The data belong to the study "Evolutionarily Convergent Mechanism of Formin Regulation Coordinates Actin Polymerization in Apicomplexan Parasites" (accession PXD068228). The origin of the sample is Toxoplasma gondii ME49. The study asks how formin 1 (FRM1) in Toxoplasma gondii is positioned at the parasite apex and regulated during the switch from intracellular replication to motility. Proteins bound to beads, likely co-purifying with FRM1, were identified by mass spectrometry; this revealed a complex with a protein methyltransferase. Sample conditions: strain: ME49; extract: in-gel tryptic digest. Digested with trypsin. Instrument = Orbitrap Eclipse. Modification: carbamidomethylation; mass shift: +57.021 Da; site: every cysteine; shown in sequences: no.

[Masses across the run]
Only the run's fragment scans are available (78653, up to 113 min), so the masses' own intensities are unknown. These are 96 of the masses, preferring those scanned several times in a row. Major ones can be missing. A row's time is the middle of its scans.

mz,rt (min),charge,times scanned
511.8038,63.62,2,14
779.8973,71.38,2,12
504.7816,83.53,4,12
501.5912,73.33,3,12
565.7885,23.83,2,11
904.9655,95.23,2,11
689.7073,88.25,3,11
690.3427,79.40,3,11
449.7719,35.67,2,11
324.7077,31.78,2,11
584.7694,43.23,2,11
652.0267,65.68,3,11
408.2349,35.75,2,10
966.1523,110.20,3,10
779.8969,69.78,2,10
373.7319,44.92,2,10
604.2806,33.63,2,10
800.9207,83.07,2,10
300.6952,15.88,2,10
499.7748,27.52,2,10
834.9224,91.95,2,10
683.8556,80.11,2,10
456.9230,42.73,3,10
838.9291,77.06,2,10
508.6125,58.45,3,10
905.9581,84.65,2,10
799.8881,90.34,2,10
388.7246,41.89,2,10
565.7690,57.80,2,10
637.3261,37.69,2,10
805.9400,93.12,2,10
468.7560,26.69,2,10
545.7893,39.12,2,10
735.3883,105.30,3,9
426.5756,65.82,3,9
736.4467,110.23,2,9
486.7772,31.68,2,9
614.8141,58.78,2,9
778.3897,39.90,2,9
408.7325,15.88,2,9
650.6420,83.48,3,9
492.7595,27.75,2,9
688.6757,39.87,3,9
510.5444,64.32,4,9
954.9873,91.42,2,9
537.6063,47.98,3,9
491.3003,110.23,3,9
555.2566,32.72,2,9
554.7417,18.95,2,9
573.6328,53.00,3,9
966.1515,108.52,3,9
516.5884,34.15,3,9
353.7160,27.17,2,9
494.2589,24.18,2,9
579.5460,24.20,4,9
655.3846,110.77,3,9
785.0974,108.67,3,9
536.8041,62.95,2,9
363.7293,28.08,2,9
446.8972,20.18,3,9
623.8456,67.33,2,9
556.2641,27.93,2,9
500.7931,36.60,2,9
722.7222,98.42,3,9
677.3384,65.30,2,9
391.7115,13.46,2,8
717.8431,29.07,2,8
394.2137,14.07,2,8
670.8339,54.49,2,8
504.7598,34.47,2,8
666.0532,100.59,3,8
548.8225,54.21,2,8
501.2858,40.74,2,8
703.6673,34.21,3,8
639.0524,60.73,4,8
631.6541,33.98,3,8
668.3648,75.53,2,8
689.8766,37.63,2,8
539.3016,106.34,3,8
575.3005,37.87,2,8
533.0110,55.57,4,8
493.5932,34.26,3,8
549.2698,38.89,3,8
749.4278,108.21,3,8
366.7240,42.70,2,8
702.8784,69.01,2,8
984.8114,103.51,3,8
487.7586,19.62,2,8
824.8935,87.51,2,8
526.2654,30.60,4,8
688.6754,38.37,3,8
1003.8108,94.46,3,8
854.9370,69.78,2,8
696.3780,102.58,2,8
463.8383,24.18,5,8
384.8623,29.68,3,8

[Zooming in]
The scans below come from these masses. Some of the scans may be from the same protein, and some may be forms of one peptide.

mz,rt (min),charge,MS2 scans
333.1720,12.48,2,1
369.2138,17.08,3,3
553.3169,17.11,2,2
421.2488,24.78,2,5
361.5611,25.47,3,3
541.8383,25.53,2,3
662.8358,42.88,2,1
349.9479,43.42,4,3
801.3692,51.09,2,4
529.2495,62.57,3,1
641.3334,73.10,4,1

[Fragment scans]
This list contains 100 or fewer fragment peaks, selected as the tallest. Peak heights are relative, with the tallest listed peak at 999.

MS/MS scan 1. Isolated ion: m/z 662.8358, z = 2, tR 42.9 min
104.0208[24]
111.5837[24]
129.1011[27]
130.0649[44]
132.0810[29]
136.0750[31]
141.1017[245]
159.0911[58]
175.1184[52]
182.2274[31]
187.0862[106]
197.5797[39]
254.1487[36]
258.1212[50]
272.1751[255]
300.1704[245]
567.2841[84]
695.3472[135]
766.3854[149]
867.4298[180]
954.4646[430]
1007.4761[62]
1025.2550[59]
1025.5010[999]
Matches:
- LWASTAQYTQR: almost certain
Interpreted peaks:
y9+	1025.5010
y8+	954.4646
a2+	272.1751
b2+	300.1704
y7+	867.4298
y6+	766.3854
y5+	695.3472
y4+	567.2841
immonium W	159.0911
y1+	175.1184
internal-WA	258.1212
immonium Y	136.0750

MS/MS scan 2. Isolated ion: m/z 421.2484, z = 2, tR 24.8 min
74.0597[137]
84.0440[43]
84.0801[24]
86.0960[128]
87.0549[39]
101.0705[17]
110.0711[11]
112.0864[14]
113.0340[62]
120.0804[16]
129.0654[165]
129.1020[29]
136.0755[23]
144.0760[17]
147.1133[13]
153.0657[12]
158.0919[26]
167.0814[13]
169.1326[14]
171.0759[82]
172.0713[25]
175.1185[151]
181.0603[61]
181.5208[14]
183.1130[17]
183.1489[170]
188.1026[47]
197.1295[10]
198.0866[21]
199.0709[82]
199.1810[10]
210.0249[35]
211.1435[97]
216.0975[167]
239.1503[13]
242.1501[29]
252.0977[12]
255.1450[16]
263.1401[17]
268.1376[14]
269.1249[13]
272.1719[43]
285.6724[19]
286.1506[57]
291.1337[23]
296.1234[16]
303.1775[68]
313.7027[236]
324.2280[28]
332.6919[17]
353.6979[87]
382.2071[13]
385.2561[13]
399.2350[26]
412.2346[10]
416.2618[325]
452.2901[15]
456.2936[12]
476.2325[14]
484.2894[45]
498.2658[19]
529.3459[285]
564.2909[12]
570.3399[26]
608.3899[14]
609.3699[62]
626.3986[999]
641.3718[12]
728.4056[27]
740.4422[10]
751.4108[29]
Matches:
- TNPLLQR: almost certain
Interpreted peaks:
y5+	626.3986
y3+	416.2618
y4+	529.3459
y5++	313.7027
internal-PL-CO	183.1489
b2+	216.0975
y1+	175.1185
a1+	74.0597
immonium L/I	86.0960
internal-PL	211.1435
b2-NH3+	199.0709
y2+	303.1775
y5-NH3+	609.3699
y2-NH3+	286.1506
a2+	188.1026
immonium Q-NH3	84.0440
immonium N	87.0549
internal-LQ	242.1501
internal-PLL	324.2280
y1-NH3+	158.0919
y3-NH3+	399.2350
b2-H2O+	198.0866
immonium Q	101.0705
b3-NH3+	296.1234
internal-PLLQ	452.2901
immonium R-NH3	112.0864
y6+	740.4422

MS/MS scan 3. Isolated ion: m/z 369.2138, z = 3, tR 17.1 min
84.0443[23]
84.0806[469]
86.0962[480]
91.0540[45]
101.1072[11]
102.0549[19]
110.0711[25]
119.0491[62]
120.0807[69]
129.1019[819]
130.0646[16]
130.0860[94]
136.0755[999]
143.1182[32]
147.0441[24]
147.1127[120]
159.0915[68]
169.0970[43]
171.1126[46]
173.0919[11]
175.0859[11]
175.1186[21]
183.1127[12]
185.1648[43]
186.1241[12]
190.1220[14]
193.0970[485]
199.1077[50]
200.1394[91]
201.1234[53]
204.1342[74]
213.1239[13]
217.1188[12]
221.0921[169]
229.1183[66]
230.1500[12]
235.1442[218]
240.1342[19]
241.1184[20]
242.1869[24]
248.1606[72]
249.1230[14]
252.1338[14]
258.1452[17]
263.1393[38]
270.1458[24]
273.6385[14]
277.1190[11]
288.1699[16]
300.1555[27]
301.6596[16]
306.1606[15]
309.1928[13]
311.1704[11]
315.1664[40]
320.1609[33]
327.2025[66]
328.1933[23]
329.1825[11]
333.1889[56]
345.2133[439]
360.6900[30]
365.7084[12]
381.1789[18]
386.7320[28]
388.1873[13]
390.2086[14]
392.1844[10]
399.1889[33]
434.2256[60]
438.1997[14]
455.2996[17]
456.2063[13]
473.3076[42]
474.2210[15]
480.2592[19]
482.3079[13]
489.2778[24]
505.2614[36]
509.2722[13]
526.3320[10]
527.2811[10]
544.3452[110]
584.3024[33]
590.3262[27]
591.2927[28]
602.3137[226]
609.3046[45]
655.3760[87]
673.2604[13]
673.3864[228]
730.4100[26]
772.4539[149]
Matches:
- LGYVEAKPTK: almost certain
Interpreted peaks:
immonium Y	136.0755
y1-H2O+	129.1019
internal-GY-CO	193.0970
immonium L/I	86.0962
immonium K-NH3	84.0806
y3+	345.2133
y6+	673.3864
internal-YV-CO	235.1442
internal-GY	221.0921
y7+	772.4539
y1+	147.1127
y5+	544.3452
y1-NH3+	130.0860
internal-AK	200.1394
y6-H2O+	655.3760
y2+	248.1606
internal-VE	229.1183
y3-H2O+	327.2025
internal-VE-CO	201.1234
internal-PT	199.1077
b2+	171.1126
y4+	473.3076
internal-YV	263.1393
internal-GYV	320.1609
a2+	143.1182
y7++	386.7320
internal-VEA	300.1555
y6-H2O++	328.1933
immonium E-H2O	84.0443
b9++	480.2592
immonium E	102.0549
y4-H2O+	455.2996
y2-H2O+	230.1500
internal-EAK	329.1825
immonium K	101.1072
internal-EAK-H2O	311.1704
y5-H2O+	526.3320
internal-YVE	392.1844

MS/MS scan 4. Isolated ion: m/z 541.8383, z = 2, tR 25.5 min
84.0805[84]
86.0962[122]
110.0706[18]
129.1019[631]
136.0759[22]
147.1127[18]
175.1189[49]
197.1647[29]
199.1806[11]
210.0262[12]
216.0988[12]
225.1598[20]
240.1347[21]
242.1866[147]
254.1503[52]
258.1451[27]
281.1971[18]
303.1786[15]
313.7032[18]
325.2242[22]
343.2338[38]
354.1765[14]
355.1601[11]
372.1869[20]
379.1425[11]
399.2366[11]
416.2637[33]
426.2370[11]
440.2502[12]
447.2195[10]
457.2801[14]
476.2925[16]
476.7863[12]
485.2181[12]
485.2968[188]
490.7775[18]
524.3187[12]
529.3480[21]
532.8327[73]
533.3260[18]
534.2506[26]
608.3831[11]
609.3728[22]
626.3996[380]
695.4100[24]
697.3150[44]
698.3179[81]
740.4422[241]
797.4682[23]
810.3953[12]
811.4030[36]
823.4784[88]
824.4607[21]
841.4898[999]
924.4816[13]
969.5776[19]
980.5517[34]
Relative to scan 2, this peptide measures about 241.18 Da heavier. Recurring here: scan 2's y1+, y2+, y3+, y4+, y5+, y5++ and y6+. Moved by the same mass: scan 2's b2+ to 457.2801 (b4+ here).
Matches:
- LKTNPLLQR: almost certain
Interpreted peaks:
y7+	841.4898
y5+	626.3996
y6+	740.4422
y8++	485.2968
b2+	242.1866
immonium L/I	86.0962
y7-H2O+	823.4784
immonium K-NH3	84.0805
parent-H2O++	532.8327
y1+	175.1189
b3+	343.2338
y3+	416.2637
b3-H2O+	325.2242
y5-NH3+	609.3728
y7-NH3+	824.4607
y4+	529.3480
b2-NH3+	225.1598
y8+	969.5776
parent-NH3++	533.3260
y5++	313.7032
y8-H2O++	476.2925
y2+	303.1786
b4+	457.2801
internal-TN	216.0988
b4-NH3+	440.2502
y8-NH3++	476.7863
y3-NH3+	399.2366
internal-TNPL	426.2370

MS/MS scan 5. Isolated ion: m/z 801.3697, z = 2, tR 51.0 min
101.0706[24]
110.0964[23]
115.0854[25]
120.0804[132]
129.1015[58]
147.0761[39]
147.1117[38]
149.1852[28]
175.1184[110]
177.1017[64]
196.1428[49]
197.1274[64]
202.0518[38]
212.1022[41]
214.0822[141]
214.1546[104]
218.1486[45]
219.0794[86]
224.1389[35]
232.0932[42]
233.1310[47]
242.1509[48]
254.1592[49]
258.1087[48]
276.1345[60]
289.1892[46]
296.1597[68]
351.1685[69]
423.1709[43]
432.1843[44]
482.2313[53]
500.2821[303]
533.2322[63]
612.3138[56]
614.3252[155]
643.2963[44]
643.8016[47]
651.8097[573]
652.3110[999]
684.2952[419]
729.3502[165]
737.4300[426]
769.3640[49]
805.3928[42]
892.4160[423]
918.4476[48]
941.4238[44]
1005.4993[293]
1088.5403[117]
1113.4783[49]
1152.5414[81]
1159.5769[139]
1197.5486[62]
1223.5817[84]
Matches:
- SSGFAM[Oxidation]IYDNPNAAK: almost certain
Interpreted peaks:
y8+	892.4160
y5+	500.2821
y9+	1005.4993
y7+	729.3502
y6+	614.3252
b3-H2O+	214.0822
y11-CH4SO+	1159.5769
immonium F	120.0804
y10-CH4SO+	1088.5403
y11+	1223.5817
y10+	1152.5414
b6-CH4SO+	533.2322
internal-GFA	276.1345
y1-H2O+	129.1015
parent-CH4SO++	769.3640
y3+	289.1892
y2+	218.1486
b5-H2O+	432.1843
internal-GFAM[Oxidation]	423.1709
b3+	232.0932
a2+	147.0761
y1+	147.1117

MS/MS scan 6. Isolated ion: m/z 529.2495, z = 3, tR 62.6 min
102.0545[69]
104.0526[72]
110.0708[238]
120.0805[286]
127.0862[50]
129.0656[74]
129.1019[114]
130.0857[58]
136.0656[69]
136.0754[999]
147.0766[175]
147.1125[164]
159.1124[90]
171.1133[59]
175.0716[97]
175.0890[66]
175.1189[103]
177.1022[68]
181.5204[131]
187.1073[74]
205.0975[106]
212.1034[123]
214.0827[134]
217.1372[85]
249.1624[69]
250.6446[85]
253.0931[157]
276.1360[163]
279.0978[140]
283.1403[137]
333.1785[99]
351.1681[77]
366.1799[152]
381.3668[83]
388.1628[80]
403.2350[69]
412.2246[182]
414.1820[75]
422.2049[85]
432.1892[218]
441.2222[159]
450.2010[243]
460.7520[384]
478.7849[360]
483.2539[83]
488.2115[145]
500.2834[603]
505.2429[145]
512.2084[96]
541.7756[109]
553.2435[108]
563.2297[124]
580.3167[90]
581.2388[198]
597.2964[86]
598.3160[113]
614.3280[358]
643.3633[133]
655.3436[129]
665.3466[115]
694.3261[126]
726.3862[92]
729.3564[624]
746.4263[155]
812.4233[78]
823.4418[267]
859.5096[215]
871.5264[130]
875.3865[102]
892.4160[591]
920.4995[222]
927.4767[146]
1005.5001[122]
Against scan 5, the neutral mass is about 16.00 Da lighter. Shared peaks include scan 5's y1+, y5+, y6+, y7+, y8+ and y9+.
Matches:
- SSGFAMIYDNPNAAK: almost certain
Interpreted peaks:
immonium Y	136.0754
y7+	729.3564
y5+	500.2834
y8+	892.4160
y6+	614.3280
immonium F	120.0805
b5+	450.2010
b5-H2O+	432.1892
b6+	581.2388
a2+	147.0766
y1+	147.1125
internal-GFA	276.1360
internal-YD	279.0978
internal-PNA	283.1403
b3-H2O+	214.0827
b7+	694.3261
b6-H2O+	563.2297
internal-NP	212.1034
y9+	1005.5001
y1-H2O+	129.1019
a6+	553.2435
internal-GF	205.0975
y8-NH3+	875.3865
b2+	175.0716
y6-NH3+	597.2964
y5++	250.6446
a5+	422.2049
y5-NH3+	483.2539
immonium M	104.0526
y4+	403.2350
internal-GF-CO	177.1022
y1-NH3+	130.0857

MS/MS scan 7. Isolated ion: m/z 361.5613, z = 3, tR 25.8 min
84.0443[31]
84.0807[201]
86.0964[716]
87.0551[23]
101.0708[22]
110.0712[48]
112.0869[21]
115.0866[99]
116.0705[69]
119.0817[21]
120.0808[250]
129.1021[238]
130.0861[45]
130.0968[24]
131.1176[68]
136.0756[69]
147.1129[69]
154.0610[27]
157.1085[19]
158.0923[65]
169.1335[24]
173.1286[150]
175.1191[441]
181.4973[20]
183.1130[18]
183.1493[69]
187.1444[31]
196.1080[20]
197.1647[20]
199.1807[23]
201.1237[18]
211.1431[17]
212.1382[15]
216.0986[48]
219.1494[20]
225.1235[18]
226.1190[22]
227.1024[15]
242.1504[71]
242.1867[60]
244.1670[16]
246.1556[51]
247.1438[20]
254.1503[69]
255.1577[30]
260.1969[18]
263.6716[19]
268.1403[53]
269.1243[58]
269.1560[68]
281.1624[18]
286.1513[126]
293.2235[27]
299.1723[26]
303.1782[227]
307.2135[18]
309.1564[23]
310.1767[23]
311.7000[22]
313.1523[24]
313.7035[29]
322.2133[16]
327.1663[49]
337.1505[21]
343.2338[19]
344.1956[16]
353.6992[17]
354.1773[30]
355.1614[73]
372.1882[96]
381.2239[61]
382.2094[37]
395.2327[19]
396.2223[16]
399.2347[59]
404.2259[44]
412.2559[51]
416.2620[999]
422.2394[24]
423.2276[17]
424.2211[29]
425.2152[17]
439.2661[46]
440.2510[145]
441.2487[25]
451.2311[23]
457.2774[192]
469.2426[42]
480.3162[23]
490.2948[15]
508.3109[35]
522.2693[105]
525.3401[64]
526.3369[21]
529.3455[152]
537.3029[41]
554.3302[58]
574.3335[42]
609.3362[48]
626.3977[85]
Same neutral mass as scan 4, at another charge and at about the same time. Recurring here: scan 4's b3+, b4+, y1+, y2+, y3+, y4+, y5+ and y5++.
Matches:
- LKTNPLLQR: almost certain
Interpreted peaks:
y3+	416.2620
immonium L/I	86.0964
y1+	175.1191
y2+	303.1782
immonium K-NH3	84.0807
b4+	457.2774
y4+	529.3455
b4-NH3+	440.2510
y2-NH3+	286.1513
y5+	626.3977
internal-LQ	242.1504
internal-PL-CO	183.1493
b5-NH3++	269.1560
y1-NH3+	158.0923
b2+	242.1867
y3-NH3+	399.2347
b5+	554.3302
internal-TN	216.0986
b4-H2O+	439.2661
b5-NH3+	537.3029
immonium Q-NH3	84.0443
y5++	313.7035
internal-KTNP	441.2487
internal-TNP	313.1523
immonium N	87.0551
immonium Q	101.0708
immonium R-NH3	112.0869
a5+	526.3369
b3+	343.2338
y1-H2O+	157.1085
internal-PL	211.1431
internal-KTN	344.1956

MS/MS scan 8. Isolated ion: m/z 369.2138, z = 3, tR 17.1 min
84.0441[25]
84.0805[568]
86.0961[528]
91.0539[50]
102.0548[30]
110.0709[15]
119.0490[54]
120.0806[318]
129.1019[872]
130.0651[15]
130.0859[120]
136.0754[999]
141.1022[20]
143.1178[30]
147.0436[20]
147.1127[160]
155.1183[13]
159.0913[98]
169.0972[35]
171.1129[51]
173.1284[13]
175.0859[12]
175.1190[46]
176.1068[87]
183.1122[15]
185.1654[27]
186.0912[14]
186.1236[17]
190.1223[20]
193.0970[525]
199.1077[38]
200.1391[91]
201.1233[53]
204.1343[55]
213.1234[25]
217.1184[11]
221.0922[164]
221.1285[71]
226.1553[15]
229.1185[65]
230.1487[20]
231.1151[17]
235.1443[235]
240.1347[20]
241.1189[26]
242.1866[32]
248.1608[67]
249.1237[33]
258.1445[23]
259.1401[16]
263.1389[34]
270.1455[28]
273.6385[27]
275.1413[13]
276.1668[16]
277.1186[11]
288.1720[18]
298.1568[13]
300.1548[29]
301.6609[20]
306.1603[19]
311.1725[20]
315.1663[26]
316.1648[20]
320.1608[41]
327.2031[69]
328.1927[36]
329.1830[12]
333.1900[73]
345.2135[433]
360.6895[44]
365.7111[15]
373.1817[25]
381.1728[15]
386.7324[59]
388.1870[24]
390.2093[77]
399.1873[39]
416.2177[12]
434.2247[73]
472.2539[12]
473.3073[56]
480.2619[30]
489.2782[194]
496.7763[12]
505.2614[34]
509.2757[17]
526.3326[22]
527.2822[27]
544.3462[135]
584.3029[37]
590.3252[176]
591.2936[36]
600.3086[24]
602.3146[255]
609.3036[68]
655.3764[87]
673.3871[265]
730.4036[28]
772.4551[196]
Same precursor as scan 3 and at about the same time. The peaks in common include that scan's y1+, y2+, y3+, y4+, y5+, y6+, y7+ and y7++.
Matches:
- LGYVEAKPTK: almost certain
Interpreted peaks:
immonium Y	136.0754
y1-H2O+	129.1019
immonium K-NH3	84.0805
immonium L/I	86.0961
y3+	345.2135
y6+	673.3871
y7+	772.4551
y1+	147.1127
y5+	544.3462
y1-NH3+	130.0859
y6-H2O+	655.3764
y3-H2O+	327.2031
y2+	248.1608
y7++	386.7324
y4+	473.3073
b2+	171.1129
internal-GYV	320.1608
a2+	143.1178
b9++	480.2619
immonium E	102.0548
internal-VEA	300.1548
immonium E-H2O	84.0441
y5-H2O+	526.3326
b3-H2O+	316.1648
internal-EAK-H2O	311.1725
y2-H2O+	230.1487
y9++	496.7763
internal-EAK	329.1830

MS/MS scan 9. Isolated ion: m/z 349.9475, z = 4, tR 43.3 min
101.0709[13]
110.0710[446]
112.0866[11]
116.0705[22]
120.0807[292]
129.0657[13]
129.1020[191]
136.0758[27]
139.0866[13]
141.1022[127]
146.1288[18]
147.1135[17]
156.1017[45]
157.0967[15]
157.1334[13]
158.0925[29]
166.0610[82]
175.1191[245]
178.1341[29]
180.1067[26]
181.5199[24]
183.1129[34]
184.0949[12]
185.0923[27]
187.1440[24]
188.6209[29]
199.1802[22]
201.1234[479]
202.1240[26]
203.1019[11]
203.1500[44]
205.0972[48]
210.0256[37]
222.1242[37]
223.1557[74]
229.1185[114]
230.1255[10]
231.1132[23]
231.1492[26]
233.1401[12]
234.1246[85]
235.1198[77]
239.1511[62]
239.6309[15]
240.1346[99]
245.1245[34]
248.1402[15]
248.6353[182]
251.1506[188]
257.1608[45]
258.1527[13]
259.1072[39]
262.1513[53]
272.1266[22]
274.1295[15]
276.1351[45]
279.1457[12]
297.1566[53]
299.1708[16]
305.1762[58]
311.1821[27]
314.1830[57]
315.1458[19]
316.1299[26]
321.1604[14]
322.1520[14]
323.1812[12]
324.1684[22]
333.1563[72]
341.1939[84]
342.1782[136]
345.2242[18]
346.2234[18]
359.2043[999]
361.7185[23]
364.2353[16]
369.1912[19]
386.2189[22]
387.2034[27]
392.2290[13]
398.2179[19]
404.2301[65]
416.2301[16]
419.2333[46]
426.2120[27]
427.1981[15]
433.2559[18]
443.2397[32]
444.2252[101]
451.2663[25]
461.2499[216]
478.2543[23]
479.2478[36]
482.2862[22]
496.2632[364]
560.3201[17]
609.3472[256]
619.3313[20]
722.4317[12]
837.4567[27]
Matches:
- KQFGVDILHPSR: almost certain
Interpreted peaks:
y3+	359.2043
internal-DI-CO	201.1234
immonium H	110.0710
y4+	496.2632
b2-H2O++	120.0807
y5+	609.3472
y1+	175.1191
b4+	461.2499
internal-GV-CO	129.1020
internal-LH	251.1506
y4++	248.6353
y3-NH3+	342.1782
internal-DI	229.1185
b4-NH3+	444.2252
b2-NH3+	240.1346
y3-H2O+	341.1939
internal-HP	235.1198
internal-LH-CO	223.1557
internal-QFG	333.1563
b3+	404.2301
b2-H2O+	239.1511
y5++	305.1762
y2+	262.1513
internal-FG	205.0972
y7++	419.2333
b2+	257.1608
internal-QF	276.1351
b4-H2O++	222.1242
y2-NH3+	245.1245
b4-H2O+	443.2397
y1-NH3+	158.0925
y7+	837.4567
internal-PS	185.0923
b3-NH3+	387.2034
y3++	180.1067
b8++	451.2663
y6++	361.7185
y4-H2O+	478.2543
internal-GVD	272.1266
b3-H2O+	386.2189
a4+	433.2559
b5+	560.3201
internal-ILH	364.2353
internal-QF-CO	248.1402
y4-H2O++	239.6309
internal-GV	157.0967
internal-HPS	322.1520
immonium Q	101.0709
y6+	722.4317
immonium R-NH3	112.0866

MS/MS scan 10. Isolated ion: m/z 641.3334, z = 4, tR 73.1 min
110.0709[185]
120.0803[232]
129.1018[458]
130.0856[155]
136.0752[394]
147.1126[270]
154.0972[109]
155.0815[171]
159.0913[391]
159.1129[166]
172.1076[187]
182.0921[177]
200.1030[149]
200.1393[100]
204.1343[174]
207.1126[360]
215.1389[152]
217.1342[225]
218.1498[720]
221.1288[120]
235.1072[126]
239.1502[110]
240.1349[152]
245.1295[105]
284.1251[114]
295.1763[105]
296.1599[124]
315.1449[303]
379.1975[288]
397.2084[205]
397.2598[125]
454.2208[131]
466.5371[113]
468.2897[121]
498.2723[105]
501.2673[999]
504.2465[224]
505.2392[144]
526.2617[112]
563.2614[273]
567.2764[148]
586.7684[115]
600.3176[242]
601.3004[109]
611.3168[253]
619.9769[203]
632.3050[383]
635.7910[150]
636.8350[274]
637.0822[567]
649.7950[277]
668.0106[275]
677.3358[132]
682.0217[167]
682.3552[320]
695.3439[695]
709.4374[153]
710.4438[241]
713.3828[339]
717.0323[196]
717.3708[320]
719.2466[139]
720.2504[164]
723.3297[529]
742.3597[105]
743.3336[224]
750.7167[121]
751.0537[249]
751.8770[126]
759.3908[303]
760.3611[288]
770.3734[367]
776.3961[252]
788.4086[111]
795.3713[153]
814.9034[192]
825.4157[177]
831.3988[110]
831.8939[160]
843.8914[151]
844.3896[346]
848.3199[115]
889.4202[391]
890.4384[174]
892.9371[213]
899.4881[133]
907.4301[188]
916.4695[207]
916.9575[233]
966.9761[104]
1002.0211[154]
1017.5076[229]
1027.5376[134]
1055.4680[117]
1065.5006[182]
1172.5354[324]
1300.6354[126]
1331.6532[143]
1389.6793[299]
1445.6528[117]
Matches:
- QALTFGIWQKPNIGTHGPDPADAK: almost certain
Interpreted peaks:
y5+	501.2673
y2+	218.1498
y14++	695.3439
parent-NH3++++	637.0822
y1-H2O+	129.1018
immonium W	159.0913
y9-H2O+	889.4202
y8+	770.3734
y20+++ iso1	717.3708
internal-WQ	315.1449
y15++	759.3908
y14+	1389.6793
y19+++	668.0106
parent-H2O++++	636.8350
y1+	147.1126
y17+++	611.3168
y21+++ iso1	751.0537
b6-H2O+	600.3176
immonium F	120.0803
y17++	916.4695
b4-NH3+	397.2084
y20+++	717.0323
y16-NH3++	814.9034
y9+	907.4301
a2+	172.1076
immonium H	110.0709
y11+	1065.5006
b2-H2O+	182.0921
internal-GP	155.0815
y1-NH3+	130.0856
internal-LT	215.1389
b2+	200.1030
b9-H2O+	1027.5376
b8-H2O+	899.4881
y9++	454.2208
b3-NH3+	296.1599
y21+++	750.7167
internal-DPA	284.1251
y22+++	788.4086
b6-NH3+	601.3004
b3-H2O+	295.1763
y2-H2O+	200.1393

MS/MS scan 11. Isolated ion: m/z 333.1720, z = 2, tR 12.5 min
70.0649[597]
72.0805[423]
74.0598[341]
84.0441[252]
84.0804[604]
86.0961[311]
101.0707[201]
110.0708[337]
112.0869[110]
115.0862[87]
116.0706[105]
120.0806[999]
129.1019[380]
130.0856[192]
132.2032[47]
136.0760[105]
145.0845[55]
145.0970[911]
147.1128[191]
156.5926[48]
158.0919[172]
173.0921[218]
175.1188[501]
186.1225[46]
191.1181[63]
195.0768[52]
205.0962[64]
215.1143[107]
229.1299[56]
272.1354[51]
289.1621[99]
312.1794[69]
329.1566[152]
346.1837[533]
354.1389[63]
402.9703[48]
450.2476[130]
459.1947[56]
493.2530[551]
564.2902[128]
Matches:
- TAFGGGR: almost certain
Interpreted peaks:
immonium F	120.0806
a2+	145.0970
y5+	493.2530
y4+	346.1837
y1+	175.1188
a1+	74.0598
b2+	173.0921
y1-NH3+	158.0919
y4-NH3+	329.1566
y6+	564.2902
immonium R-NH3	112.0869
y2-NH3+	215.1143
y3+	289.1621
internal-FG	205.0962
y3-NH3+	272.1354

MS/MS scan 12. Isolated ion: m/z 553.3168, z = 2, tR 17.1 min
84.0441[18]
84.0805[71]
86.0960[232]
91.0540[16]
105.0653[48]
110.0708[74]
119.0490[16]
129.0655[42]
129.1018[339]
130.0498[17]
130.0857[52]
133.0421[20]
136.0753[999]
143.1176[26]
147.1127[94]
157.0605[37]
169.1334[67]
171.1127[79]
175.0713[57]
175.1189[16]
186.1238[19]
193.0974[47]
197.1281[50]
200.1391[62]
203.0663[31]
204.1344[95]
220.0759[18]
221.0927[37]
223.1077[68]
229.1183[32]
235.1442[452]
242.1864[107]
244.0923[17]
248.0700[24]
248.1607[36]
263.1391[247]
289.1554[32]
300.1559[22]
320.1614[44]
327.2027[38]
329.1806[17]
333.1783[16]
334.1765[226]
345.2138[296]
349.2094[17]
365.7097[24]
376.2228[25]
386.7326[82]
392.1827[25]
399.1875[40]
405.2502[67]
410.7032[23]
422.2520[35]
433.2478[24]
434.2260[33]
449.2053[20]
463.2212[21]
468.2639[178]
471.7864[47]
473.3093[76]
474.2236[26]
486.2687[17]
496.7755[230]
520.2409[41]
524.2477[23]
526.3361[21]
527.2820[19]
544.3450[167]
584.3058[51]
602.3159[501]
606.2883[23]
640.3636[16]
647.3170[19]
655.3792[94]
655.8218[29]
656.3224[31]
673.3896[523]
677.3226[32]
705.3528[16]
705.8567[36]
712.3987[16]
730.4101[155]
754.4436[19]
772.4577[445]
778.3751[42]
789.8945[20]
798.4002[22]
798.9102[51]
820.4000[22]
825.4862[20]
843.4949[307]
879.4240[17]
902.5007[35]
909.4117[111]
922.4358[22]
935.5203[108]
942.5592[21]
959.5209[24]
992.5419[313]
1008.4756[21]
The same neutral mass as scan 3, at another charge and at about the same time. Recurring here: that scan's y1+, y2+, y3+, y4+, y5+, y6+, y7+ and y7++.
Matches:
- LGYVEAKPTK: almost certain
Interpreted peaks:
immonium Y	136.0753
y6+	673.3896
internal-YV-CO	235.1442
y7+	772.4577
y1-H2O+	129.1018
y9+	992.5419
y3+	345.2138
internal-YV	263.1391
immonium L/I	86.0960
y9++	496.7755
b3+	334.1765
y8++	468.2639
y5+	544.3450
y8+	935.5203
y6-H2O+	655.3792
y1+	147.1127
y7++	386.7326
b2+	171.1127
y4+	473.3093
immonium K-NH3	84.0805
a4+	405.2502
internal-AK	200.1391
y1-NH3+	130.0857
internal-GY-CO	193.0974
internal-GYV	320.1614
y3-H2O+	327.2027
internal-GY	221.0927
y2+	248.1607
internal-VE	229.1183
a2+	143.1176
internal-YVE	392.1827
b9+	959.5209
b4+	433.2478
internal-VEA	300.1559
internal-YVEA	463.2212
y5-H2O+	526.3361
internal-GYVE	449.2053
y7-H2O+	754.4436
immonium E-H2O	84.0441
internal-EAK	329.1806

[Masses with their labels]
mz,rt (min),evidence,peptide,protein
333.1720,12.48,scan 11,TAFGGGR,RPS24
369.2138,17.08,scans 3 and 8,LGYVEAKPTK,RPS24
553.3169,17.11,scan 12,LGYVEAKPTK,RPS24
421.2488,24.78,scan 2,TNPLLQR,RPS24
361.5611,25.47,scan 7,LKTNPLLQR,RPS24
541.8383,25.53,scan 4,LKTNPLLQR,RPS24
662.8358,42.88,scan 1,LWASTAQYTQR,Transmembrane protein (A0A125YPC9)
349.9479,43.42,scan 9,KQFGVDILHPSR,RPS24
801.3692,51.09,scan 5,SSGFAM[Oxidation]IYDNPNAAK,RPS24
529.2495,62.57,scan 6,SSGFAMIYDNPNAAK,RPS24
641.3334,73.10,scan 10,QALTFGIWQKPNIGTHGPDPADAK,Transmembrane protein (A0A125YPC9)

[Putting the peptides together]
- Scans 1 and 10: 2 peptides of Transmembrane protein (TGME49_214250, A0A125YPC9). These scans cover residues 9-19 and 56-79 of its 80 residues.
- Scans 2, 3, 4, 5, 6, 7, 8, 9, 11 and 12: 6 peptides of 40S ribosomal protein S24 (RPS24, A0A125YKH0). These scans cover residues 146-166, 197-218 and 229-238 of its 267 residues.